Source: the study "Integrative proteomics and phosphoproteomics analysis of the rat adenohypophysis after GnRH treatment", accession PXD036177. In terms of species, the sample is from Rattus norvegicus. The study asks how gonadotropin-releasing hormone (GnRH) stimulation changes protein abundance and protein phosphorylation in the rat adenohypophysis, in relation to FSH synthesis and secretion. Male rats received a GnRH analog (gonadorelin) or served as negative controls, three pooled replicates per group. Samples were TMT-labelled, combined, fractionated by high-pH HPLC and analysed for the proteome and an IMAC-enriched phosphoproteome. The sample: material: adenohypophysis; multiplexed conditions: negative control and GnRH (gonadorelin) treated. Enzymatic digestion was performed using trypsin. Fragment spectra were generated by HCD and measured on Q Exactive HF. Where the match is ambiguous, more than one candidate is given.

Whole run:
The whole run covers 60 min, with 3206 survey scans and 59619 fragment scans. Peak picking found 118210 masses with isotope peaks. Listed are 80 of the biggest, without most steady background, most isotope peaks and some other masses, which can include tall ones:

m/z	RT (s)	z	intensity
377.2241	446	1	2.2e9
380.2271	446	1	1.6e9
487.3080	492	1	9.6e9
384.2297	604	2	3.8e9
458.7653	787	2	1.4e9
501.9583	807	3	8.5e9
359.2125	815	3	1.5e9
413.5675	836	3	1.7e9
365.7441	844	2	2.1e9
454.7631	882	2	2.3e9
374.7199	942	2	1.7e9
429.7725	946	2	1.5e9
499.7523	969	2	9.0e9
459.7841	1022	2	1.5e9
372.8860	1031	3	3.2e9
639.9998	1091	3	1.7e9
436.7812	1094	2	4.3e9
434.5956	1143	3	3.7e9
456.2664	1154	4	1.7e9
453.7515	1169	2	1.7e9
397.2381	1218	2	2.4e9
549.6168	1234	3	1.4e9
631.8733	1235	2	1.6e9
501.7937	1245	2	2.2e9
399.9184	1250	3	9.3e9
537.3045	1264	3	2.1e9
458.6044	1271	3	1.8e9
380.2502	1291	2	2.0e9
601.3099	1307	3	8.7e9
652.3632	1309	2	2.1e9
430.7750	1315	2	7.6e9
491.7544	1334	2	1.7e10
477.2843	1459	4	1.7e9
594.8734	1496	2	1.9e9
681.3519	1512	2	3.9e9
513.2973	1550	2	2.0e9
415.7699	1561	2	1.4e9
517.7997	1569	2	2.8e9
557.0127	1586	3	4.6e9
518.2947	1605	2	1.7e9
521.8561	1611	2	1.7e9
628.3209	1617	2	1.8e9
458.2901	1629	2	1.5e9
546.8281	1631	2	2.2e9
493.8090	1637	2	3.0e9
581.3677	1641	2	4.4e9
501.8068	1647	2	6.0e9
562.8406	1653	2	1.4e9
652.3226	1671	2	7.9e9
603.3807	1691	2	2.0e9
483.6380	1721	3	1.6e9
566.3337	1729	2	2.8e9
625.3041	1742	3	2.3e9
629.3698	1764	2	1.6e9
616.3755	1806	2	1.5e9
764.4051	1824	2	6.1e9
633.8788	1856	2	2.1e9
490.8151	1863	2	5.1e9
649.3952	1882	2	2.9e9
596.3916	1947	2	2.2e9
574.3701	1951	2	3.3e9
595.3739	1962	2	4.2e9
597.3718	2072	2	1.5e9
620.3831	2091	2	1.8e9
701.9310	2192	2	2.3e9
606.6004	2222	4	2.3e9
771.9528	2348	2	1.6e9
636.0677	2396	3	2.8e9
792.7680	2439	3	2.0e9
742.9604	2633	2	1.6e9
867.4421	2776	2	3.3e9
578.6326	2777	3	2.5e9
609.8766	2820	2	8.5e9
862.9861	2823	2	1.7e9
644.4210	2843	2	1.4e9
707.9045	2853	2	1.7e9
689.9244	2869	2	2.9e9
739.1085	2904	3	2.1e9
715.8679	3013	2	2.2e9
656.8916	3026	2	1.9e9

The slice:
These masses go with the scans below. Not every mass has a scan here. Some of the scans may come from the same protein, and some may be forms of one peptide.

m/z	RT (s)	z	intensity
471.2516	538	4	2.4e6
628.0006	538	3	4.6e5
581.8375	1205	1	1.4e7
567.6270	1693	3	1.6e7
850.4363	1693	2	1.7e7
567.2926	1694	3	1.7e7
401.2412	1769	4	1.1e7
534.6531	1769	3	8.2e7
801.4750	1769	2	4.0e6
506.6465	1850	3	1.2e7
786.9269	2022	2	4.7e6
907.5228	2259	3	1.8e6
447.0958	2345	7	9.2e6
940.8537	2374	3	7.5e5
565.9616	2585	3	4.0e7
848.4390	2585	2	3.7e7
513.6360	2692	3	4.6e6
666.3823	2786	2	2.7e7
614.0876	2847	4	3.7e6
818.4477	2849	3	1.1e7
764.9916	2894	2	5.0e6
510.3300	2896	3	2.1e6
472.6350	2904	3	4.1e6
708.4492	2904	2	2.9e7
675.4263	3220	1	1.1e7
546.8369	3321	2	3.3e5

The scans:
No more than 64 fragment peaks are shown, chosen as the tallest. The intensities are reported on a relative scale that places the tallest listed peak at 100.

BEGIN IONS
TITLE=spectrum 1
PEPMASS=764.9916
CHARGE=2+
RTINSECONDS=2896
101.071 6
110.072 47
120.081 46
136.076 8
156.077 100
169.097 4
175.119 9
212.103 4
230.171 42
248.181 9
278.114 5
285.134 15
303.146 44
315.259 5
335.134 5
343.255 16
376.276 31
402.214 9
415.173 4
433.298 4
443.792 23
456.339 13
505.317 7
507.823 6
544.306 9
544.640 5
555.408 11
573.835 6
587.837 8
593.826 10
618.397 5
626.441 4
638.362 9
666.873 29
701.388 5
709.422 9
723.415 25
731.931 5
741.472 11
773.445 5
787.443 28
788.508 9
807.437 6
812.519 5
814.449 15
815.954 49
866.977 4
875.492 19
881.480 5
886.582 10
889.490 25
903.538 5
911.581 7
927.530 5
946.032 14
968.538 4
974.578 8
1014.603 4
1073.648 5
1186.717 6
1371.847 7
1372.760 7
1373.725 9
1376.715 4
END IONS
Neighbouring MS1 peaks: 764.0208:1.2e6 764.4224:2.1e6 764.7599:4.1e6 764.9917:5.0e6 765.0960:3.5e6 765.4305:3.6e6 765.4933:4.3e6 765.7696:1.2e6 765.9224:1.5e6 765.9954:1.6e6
Assignment: [+229.1629]-LLVADAVIEK[+229.1629]
Estimated confidence: 99%
Peaks accounted for: 230.171 = intact tag, 315.259 = a1, 343.255 = b1, 376.276 = y1, 456.339 = b2, 505.317 = y2, 555.408 = b3, 618.397 = y3, 626.441 = b4, 741.472 = b5, 788.508 = y5, 812.519 = b6, 903.538 = y6, 911.581 = b7, 974.578 = y7, 1073.648 = y8, 1186.717 = y9

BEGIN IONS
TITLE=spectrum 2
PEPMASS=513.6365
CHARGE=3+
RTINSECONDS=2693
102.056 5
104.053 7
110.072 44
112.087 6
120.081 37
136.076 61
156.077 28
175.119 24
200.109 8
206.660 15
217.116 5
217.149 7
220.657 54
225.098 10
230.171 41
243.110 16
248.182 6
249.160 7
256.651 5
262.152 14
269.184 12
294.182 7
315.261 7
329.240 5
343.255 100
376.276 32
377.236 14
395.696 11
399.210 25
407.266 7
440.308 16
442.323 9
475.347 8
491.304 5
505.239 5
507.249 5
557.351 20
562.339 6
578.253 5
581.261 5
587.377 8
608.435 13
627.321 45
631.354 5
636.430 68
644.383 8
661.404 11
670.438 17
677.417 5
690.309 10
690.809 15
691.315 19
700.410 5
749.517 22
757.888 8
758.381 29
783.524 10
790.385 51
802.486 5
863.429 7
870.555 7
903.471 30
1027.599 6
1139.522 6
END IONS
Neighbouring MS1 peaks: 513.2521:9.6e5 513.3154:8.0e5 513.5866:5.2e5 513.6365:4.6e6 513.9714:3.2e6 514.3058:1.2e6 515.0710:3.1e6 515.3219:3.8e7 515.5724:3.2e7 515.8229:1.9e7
Assignment: [+229.1629]-LPPVLYDIHSR
Estimated confidence: 99%
Peaks accounted for: 110.072 = immonium H, 112.087 = immonium R-NH3, 136.076 = immonium Y, 175.119 = y1, 200.109 = y3++, 225.098 = HS internal, 230.171 = intact tag, 256.651 = y4++, 262.152 = y2, 294.182 = PPV internal, 315.261 = a1, 343.255 = b1, 395.696 = y6++, 399.210 = y3, 407.266 = PPVL internal, 440.308 = b2, 608.435 = a4, 627.321 = y5, 636.430 = b4, 749.517 = b5, 790.385 = y6, 903.471 = y7, 1027.599 = b7

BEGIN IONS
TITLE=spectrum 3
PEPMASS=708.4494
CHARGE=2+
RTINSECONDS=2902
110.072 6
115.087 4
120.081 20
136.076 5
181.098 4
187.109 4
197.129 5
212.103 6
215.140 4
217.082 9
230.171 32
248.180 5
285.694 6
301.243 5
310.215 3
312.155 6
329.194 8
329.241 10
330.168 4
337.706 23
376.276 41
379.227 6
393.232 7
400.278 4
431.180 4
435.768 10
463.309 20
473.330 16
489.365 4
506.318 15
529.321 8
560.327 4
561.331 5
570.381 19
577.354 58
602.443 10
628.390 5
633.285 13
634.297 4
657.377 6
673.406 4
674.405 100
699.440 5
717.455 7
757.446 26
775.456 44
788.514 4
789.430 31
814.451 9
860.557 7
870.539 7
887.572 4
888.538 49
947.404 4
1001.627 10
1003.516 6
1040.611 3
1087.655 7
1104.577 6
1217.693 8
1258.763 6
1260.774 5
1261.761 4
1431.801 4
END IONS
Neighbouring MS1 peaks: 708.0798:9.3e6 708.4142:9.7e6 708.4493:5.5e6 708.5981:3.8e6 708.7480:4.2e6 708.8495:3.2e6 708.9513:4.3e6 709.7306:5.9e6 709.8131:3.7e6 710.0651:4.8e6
Assignment: [+229.1629]-VAEVADLLK[+229.1629]
Estimated confidence: 99%
Peaks accounted for: 230.171 = intact tag, 301.243 = a1, 329.241 = b1, 376.276 = y1, 400.278 = b2, 489.365 = y2, 529.321 = b3, 602.443 = y3, 628.390 = b4, 699.440 = parent-H2O++, 788.514 = y5, 814.451 = b6, 870.539 = y6-NH3, 887.572 = y6, 1040.611 = b8, 1087.655 = y8

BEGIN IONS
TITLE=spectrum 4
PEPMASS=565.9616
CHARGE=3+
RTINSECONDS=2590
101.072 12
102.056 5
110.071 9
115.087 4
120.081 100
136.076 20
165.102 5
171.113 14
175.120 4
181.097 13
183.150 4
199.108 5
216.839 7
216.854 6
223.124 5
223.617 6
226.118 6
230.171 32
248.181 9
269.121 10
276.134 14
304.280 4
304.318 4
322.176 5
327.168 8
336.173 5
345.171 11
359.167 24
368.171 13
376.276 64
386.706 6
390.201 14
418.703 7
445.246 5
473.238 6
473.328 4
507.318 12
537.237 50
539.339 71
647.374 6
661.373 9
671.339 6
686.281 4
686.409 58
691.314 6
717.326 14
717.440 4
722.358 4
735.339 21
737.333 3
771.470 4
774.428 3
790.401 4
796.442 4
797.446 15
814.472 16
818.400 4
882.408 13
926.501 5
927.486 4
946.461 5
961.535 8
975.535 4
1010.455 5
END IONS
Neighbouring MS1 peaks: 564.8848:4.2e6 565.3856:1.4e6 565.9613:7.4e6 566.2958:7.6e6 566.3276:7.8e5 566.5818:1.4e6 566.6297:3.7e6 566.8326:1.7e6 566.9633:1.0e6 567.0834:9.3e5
Assignment: [+229.1629]-C[+57.0215]M[+15.9949]PTFQFYK[+229.1629]
Estimated confidence: 99%
Peaks accounted for: 101.072 = immonium Q, 120.081 = immonium F, 136.076 = immonium Y, 171.113 = PT-CO internal, 181.097 = PT-H2O internal, 199.108 = PT internal, 230.171 = intact tag, 276.134 = FQ internal, 376.276 = y1, 390.201 = b1, 473.238 = b2-CH4SO, 537.237 = b2, 539.339 = y2, 671.339 = b4-CH4SO, 686.409 = y3, 717.326 = b4-H2O, 735.339 = b4, 797.446 = y4-NH3, 814.472 = y4, 882.408 = b5, 946.461 = b6-CH4SO, 961.535 = y5, 1010.455 = b6

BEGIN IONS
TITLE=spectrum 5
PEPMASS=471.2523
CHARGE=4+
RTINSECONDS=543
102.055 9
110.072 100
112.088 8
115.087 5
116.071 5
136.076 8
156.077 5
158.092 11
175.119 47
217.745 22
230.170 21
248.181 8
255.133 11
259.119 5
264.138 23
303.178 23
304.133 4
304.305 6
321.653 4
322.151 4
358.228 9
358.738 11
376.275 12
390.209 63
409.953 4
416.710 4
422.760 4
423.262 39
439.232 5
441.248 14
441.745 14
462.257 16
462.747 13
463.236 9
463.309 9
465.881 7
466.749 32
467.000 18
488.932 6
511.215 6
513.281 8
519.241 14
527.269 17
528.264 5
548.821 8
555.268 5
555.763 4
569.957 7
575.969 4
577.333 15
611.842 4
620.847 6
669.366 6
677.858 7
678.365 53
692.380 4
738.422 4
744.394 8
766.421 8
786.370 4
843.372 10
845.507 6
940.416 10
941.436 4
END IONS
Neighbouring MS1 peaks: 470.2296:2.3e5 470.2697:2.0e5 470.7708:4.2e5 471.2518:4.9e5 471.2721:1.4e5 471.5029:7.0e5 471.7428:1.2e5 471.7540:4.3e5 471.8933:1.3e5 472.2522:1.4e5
Assignment: [+229.1629]-K[+229.1629]EEPPGGSDHSGAR
Estimated confidence: 99%
Peaks accounted for: 102.055 = immonium E, 110.072 = immonium H, 112.088 = immonium R-NH3, 158.092 = y1-NH3, 175.119 = y1, 230.170 = intact tag, 255.133 = y5-H2O++, 264.138 = y5++, 303.178 = y3, 321.653 = y6++, 358.738 = b2++, 390.209 = y4, 423.262 = b3++, 466.749 = parent-H2O++++, 467.000 = parent-NH3++++, 511.215 = PPGGSD internal, 519.241 = y11++, 527.269 = y5, 548.821 = b6++, 569.957 = b13+++, 577.333 = b7++, 611.842 = b8-H2O++, 620.847 = b8++, 669.366 = b9-H2O++, 678.365 = b9++, 843.372 = y9, 845.507 = b3, 940.416 = y10

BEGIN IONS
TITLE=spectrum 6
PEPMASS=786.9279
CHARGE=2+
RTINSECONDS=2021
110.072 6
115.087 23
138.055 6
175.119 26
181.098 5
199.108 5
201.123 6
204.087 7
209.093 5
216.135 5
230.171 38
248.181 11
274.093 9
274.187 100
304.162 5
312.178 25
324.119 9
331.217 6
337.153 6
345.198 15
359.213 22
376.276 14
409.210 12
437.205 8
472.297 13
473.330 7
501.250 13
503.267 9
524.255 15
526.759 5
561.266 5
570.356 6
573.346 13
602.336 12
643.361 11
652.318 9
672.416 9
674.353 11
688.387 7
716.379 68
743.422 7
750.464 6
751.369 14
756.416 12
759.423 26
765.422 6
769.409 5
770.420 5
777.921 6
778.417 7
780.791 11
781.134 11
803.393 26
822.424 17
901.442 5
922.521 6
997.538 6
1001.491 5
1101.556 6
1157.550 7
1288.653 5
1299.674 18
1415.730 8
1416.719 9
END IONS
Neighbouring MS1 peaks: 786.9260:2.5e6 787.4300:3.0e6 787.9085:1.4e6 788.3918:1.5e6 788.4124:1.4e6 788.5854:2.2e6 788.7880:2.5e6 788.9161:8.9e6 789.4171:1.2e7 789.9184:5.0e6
Assignment: [+229.1629]-ELTVDPTAAGDVR
Estimated confidence: 99%
Peaks accounted for: 175.119 = y1, 230.171 = intact tag, 274.187 = y2, 331.217 = a1, 359.213 = b1, 472.297 = b2, 573.346 = b3, 672.416 = b4, 777.921 = parent-H2O++, 778.417 = parent-NH3++, 901.442 = y9, 1101.556 = y11, 1299.674 = b11

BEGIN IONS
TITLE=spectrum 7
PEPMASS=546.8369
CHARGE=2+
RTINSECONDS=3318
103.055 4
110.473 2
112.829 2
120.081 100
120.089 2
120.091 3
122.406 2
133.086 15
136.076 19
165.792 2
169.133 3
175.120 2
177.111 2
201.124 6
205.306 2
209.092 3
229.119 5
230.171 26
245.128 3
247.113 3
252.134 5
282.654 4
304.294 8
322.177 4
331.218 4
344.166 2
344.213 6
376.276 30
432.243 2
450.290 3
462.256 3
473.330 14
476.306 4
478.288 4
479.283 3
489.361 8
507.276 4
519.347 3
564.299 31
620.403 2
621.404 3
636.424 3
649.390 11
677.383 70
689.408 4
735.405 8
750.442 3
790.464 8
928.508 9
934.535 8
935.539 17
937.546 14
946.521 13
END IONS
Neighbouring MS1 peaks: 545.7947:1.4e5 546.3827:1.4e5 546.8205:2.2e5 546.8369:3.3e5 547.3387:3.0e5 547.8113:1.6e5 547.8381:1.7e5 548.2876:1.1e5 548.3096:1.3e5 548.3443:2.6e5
Assignment: unknown

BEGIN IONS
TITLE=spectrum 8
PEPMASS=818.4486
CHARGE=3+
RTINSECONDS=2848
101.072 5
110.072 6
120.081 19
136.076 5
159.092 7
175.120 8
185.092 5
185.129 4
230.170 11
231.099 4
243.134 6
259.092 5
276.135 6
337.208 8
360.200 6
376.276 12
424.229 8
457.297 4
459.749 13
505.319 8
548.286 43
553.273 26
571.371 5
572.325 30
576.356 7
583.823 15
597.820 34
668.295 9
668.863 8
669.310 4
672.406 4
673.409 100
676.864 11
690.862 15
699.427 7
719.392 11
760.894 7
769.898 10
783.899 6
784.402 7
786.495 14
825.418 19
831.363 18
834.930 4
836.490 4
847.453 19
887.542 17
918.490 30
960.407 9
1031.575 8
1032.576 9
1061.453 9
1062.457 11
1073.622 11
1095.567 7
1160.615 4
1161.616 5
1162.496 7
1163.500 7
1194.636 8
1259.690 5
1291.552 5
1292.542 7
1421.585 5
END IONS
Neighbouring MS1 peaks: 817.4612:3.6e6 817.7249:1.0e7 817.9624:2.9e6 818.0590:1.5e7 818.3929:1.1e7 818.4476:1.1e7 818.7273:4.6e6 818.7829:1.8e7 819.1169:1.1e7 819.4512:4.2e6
Assignment: [+229.1629]-LVEQHGSDVWWTLPAEK[+229.1629]
Estimated confidence: 99%
Peaks accounted for: 101.072 = immonium Q, 110.072 = immonium H, 159.092 = immonium W, 230.170 = intact tag, 337.208 = y4++, 376.276 = y1, 505.319 = y2, 548.286 = b8++, 571.371 = b3, 576.356 = y3, 597.820 = b9++, 673.409 = y4, 690.862 = b10++, 699.427 = b4, 783.899 = b11++, 784.402 = b11++ M+1, 786.495 = y5, 825.418 = b12-H2O++, 836.490 = b5, 887.542 = y6, 1073.622 = y7, 1095.567 = b8, 1194.636 = b9, 1259.690 = y8
Likely interfering peptide: [+229.1629]-NLDFQALEETTEYDGGYTR (3+), giving 175.120 = y1, 457.297 = b2, 553.273 = y5, 572.325 = b3, 719.392 = b4, 831.363 = y7, 847.453 = b5, 918.490 = b6, 960.407 = y8, 1031.575 = b7, 1061.453 = y9, 1160.615 = b8, 1162.496 = y10, 1291.552 = y11

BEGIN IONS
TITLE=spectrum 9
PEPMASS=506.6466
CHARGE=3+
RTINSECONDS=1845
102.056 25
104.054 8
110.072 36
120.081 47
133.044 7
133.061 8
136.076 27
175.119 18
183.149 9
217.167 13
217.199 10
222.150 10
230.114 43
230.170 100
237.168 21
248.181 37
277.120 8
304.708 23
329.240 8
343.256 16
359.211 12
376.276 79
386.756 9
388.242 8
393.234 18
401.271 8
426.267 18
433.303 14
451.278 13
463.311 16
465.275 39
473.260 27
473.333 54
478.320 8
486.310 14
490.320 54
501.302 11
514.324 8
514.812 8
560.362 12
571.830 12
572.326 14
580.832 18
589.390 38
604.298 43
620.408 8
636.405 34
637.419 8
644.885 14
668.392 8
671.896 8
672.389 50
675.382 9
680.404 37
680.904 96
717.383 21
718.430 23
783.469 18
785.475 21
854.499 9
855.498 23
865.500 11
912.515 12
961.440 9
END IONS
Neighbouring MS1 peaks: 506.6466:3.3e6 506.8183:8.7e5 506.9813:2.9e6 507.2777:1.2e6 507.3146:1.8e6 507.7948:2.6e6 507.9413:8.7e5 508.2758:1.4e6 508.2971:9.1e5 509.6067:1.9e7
Assignment: [+229.1629]-GRPIFEVNK[+229.1629]
Estimated confidence: 99%
Peaks accounted for: 102.056 = immonium E, 120.081 = immonium F, 222.150 = b2++, 230.170 = intact tag, 376.276 = y1, 426.267 = b2-NH3, 465.275 = b6++, 490.320 = y2, 514.812 = b7++, 571.830 = b8++, 589.390 = y3, 636.405 = b4-NH3, 718.430 = y4, 783.469 = b5-NH3, 865.500 = y5, 912.515 = b6-NH3

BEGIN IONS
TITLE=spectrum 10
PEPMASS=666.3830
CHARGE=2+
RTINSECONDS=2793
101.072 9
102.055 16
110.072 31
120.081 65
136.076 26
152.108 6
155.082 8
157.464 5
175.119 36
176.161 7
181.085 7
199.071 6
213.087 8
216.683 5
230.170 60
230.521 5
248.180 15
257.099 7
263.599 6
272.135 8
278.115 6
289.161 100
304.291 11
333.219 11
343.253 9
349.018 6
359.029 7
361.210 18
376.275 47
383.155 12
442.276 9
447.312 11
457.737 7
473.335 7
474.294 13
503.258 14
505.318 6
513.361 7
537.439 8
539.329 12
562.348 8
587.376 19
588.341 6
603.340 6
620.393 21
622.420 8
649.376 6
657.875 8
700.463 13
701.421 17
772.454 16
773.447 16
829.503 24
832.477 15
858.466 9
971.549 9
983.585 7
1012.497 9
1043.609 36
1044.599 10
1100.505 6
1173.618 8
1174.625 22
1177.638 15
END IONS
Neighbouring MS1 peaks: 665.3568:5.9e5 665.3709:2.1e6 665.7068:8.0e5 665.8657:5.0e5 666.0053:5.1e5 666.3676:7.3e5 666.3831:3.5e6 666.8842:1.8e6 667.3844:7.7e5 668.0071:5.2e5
Assignment: [+229.1629]-MILLEVN[+0.9840]NR
Estimated confidence: 99%
Peaks accounted for: 102.055 = immonium E, 175.119 = y1, 230.170 = intact tag, 272.135 = y2-NH3, 289.161 = y2, 333.219 = a1, 361.210 = b1, 474.294 = b2, 503.258 = y4, 587.376 = b3, 657.875 = parent-NH3++, 700.463 = b4, 829.503 = b5, 858.466 = y7, 971.549 = y8, 1043.609 = b7

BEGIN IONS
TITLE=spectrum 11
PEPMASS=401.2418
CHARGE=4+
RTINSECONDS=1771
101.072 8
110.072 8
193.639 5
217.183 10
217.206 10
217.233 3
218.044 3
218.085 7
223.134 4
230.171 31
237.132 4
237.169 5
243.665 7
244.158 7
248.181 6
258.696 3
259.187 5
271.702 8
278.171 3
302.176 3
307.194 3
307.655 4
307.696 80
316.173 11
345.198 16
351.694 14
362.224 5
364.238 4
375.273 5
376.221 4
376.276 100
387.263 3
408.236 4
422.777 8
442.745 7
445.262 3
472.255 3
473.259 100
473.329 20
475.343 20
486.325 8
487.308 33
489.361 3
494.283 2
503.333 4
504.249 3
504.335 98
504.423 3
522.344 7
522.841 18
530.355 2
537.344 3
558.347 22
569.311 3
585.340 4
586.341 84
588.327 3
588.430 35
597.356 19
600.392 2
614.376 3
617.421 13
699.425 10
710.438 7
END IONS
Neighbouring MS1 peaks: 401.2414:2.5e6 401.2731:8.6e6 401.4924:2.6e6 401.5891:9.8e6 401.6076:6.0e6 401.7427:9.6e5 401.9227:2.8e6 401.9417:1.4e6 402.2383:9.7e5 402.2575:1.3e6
Assignment: [+229.1629]-TYHALSNLPK[+229.1629]
Estimated confidence: 99%
Peaks accounted for: 110.072 = immonium H, 230.171 = intact tag, 237.169 = y2++, 316.173 = b3++, 351.694 = b4++, 376.276 = y1, 408.236 = b5++, 442.745 = b6-H2O++, 473.329 = y2, 494.283 = b2

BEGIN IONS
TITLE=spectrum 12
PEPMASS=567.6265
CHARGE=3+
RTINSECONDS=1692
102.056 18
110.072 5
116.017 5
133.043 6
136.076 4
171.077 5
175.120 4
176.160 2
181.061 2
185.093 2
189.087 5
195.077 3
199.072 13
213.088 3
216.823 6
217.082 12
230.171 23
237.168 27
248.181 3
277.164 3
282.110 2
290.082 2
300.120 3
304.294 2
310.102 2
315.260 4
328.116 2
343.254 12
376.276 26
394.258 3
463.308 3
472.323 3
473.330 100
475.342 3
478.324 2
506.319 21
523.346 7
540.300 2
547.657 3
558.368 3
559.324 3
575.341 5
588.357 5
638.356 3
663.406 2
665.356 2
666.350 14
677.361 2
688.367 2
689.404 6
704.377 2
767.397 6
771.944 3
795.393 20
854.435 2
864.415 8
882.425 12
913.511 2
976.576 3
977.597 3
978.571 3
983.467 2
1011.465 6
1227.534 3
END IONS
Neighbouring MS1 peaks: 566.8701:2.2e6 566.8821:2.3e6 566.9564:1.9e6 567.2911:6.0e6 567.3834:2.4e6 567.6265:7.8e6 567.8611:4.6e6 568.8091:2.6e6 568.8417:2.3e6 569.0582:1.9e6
Assignment: [+229.1629]-LYC[+57.0215]ESETDPK[+229.1629] isolated at M+1
Estimated confidence: 99%
Peaks accounted for: 102.056 = immonium E, 133.043 = immonium C(cam), 136.076 = immonium Y, 185.093 = DP-CO internal, 189.087 = ES-CO internal, 199.072 = ES-H2O internal, 213.088 = DP internal, 217.082 = ES internal, 230.171 = intact tag, 237.168 = y2++, 290.082 = C[+57.0215]E internal, 315.260 = a1, 343.254 = b1, 376.276 = y1, 473.330 = y2, 478.324 = a2, 506.319 = b2, 588.357 = y3, 638.356 = a3, 666.350 = b3, 689.404 = y4, 767.397 = a4, 795.393 = b4, 854.435 = a5, 864.415 = b5-H2O, 882.425 = b5, 983.467 = a6, 1011.465 = b6, 1227.534 = b8

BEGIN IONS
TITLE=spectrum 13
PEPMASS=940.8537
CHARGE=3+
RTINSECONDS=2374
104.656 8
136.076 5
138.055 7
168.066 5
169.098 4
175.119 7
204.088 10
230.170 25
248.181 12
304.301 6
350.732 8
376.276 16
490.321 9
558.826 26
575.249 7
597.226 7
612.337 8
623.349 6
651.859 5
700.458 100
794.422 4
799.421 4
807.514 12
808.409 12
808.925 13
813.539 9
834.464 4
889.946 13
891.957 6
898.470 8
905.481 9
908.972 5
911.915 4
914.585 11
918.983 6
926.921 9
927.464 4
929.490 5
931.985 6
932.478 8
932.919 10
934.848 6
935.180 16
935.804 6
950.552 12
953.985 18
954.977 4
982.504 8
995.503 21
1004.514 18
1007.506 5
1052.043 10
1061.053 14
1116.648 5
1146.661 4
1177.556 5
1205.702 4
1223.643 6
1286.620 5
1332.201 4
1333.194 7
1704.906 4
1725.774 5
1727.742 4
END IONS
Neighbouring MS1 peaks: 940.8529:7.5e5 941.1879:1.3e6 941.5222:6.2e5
Assignment: [+229.1629]-GYK[+229.1629]PPDEGPSEYQTIPLNK[+229.1629]
Estimated confidence: 99%
Peaks accounted for: 136.076 = immonium Y, 230.170 = intact tag, 350.732 = y4++, 376.276 = y1, 490.321 = y2, 558.826 = b6++, 623.349 = b7++, 651.859 = b8++, 700.458 = y4, 799.421 = b11-H2O++, 807.514 = b3, 813.539 = y5, 889.946 = b12++, 914.585 = y6, 934.848 = parent-H2O+++, 935.180 = parent-NH3+++, 953.985 = b13++, 995.503 = b14-H2O++, 1004.514 = b14++, 1052.043 = b15-H2O++, 1061.053 = b15++, 1116.648 = b6, 1205.702 = y8, 1704.906 = y13

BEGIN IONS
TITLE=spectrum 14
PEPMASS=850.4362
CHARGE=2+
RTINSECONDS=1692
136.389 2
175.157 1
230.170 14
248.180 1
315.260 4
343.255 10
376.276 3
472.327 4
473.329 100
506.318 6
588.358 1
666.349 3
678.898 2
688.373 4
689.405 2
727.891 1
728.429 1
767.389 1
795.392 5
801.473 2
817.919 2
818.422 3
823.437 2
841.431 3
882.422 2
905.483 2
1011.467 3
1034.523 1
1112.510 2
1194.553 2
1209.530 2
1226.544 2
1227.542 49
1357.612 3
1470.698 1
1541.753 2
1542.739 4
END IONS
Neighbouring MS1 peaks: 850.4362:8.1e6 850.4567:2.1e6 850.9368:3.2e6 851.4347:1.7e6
Assignment: [+229.1629]-LYC[+57.0215]ESETDPK[+229.1629]
Estimated confidence: 99%
Peaks accounted for: 230.170 = intact tag, 315.260 = a1, 343.255 = b1, 376.276 = y1, 473.329 = y2, 506.318 = b2, 588.358 = y3, 666.349 = b3, 689.405 = y4, 795.392 = b4, 841.431 = parent-H2O++, 882.422 = b5, 905.483 = y6, 1011.467 = b6, 1034.523 = y7, 1112.510 = b7, 1194.553 = y8, 1209.530 = b8-H2O, 1227.542 = b8, 1357.612 = y9

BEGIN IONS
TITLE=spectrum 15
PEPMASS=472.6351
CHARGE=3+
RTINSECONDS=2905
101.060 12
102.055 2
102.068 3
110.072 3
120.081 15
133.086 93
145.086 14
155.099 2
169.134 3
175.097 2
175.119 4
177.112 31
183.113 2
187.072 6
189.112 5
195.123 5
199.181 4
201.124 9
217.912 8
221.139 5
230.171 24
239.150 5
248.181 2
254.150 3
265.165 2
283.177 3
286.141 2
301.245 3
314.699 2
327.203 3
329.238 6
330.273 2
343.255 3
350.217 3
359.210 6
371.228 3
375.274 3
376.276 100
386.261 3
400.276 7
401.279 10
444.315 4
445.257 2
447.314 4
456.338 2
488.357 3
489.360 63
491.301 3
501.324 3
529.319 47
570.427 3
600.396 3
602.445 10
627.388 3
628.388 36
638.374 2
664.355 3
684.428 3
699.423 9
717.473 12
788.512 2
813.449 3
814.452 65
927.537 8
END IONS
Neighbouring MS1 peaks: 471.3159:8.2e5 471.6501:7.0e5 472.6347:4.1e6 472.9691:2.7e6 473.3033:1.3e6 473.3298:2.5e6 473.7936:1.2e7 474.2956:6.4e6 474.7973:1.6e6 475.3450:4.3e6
Same neutral mass as scan 3, in a different charge state and at about the same time. Recurring here: that scan's b2, b3, b4, b6, y1, y2, y3 and y5.
Assignment: [+229.1629]-VAEVADLLK[+229.1629]
Estimated confidence: 99%
Peaks accounted for: 102.055 = immonium E, 187.072 = AD internal, 230.171 = intact tag, 286.141 = VAD internal, 301.245 = a1, 329.238 = b1, 376.276 = y1, 400.276 = b2, 489.360 = y2, 501.324 = a3, 529.319 = b3, 600.396 = a4, 602.445 = y3, 628.388 = b4, 699.423 = b5, 717.473 = y4, 788.512 = y5, 814.452 = b6, 927.537 = b7

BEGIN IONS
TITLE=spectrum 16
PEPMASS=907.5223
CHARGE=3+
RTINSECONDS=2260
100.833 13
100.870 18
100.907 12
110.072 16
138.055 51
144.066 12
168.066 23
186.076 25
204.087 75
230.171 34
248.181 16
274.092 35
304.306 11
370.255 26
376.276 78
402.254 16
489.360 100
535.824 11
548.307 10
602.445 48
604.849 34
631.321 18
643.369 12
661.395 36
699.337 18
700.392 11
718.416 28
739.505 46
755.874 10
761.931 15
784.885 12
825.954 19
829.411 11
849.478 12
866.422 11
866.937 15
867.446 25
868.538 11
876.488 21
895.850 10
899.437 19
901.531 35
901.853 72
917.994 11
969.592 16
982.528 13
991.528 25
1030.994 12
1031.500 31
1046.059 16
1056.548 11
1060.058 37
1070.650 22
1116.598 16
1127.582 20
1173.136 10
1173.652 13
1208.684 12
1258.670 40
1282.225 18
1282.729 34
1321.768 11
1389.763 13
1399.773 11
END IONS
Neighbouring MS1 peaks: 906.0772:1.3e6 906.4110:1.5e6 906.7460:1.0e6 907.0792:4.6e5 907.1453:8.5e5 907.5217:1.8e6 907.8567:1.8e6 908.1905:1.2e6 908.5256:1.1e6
Assignment: [+229.1629]-TK[+229.1629]DEYLINSQTTEHIIK[+229.1629]
Estimated confidence: 99%
Peaks accounted for: 110.072 = immonium H, 230.171 = intact tag, 370.255 = y4++, 376.276 = y1, 402.254 = b3++, 489.360 = y2, 535.824 = y7++, 548.307 = b5++, 602.445 = y3, 604.849 = b6++, 643.369 = y9++, 661.395 = b7++, 700.392 = y10++, 718.416 = b8++, 739.505 = y4, 761.931 = b9++, 825.954 = b10++, 868.538 = y5, 876.488 = b11++, 901.853 = parent-NH3+++, 917.994 = b12-H2O++, 969.592 = y6, 982.528 = b13-H2O++, 991.528 = b13++, 1060.058 = b14++, 1070.650 = y7, 1116.598 = b15++, 1173.136 = b16++, 1208.684 = b6, 1321.768 = b7, 1399.773 = y10

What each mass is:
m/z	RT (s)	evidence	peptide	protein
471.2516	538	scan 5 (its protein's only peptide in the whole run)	[+229.1629]-K[+229.1629]EEPPGGSDHSGAR	Amer2 (rests on one peptide)
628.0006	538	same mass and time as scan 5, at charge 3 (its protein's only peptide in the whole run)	[+229.1629]-K[+229.1629]EEPPGGSDHSGAR	Amer2 (rests on one peptide)
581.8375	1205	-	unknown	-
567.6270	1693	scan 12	[+229.1629]-LYC[+57.0215]ESETDPK[+229.1629] isolated at M+1	Iars2
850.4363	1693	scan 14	[+229.1629]-LYC[+57.0215]ESETDPK[+229.1629]	Iars2
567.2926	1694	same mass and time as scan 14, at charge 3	[+229.1629]-LYC[+57.0215]ESETDPK[+229.1629]	Iars2
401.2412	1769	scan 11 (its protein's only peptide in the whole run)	[+229.1629]-TYHALSNLPK[+229.1629]	Psmd11 (rests on one peptide)
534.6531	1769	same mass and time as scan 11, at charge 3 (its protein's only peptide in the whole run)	[+229.1629]-TYHALSNLPK[+229.1629]	Psmd11 (rests on one peptide)
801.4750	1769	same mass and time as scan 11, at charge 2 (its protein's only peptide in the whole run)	[+229.1629]-TYHALSNLPK[+229.1629]	Psmd11 (rests on one peptide)
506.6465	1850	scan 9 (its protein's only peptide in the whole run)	[+229.1629]-GRPIFEVNK[+229.1629]	Scyl2 (rests on one peptide)
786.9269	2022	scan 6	[+229.1629]-ELTVDPTAAGDVR	Kif2a
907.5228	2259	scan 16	[+229.1629]-TK[+229.1629]DEYLINSQTTEHIIK[+229.1629]	Iars2
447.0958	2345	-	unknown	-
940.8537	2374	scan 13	[+229.1629]-GYK[+229.1629]PPDEGPSEYQTIPLNK[+229.1629]	Cops5
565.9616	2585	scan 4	[+229.1629]-C[+57.0215]M[+15.9949]PTFQFYK[+229.1629]	Txn
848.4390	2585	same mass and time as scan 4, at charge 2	[+229.1629]-C[+57.0215]M[+15.9949]PTFQFYK[+229.1629]	Txn
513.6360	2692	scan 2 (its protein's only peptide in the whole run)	[+229.1629]-LPPVLYDIHSR	Dcaf5 (rests on one peptide)
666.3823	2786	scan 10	[+229.1629]-MILLEVN[+0.9840]NR	Arpc2
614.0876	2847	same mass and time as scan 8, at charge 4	[+229.1629]-LVEQHGSDVWWTLPAEK[+229.1629]	Iars2
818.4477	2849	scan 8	[+229.1629]-LVEQHGSDVWWTLPAEK[+229.1629]	Iars2
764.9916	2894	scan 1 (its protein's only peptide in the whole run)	[+229.1629]-LLVADAVIEK[+229.1629]	Wars2 (rests on one peptide)
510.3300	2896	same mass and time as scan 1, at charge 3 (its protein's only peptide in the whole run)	[+229.1629]-LLVADAVIEK[+229.1629]	Wars2 (rests on one peptide)
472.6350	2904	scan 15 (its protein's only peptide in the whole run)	[+229.1629]-VAEVADLLK[+229.1629]	Msh6 (rests on one peptide)
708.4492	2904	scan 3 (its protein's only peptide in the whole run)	[+229.1629]-VAEVADLLK[+229.1629]	Msh6 (rests on one peptide)
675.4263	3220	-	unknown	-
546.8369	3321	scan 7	unknown	-

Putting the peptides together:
- Scans 8, 12, 14 and 16: 3 peptides of Isoleucine--tRNA ligase, mitochondrial (Iars2, A0A0G2K261). These scans cover residues 539-572 and 806-815 of its 986 residues.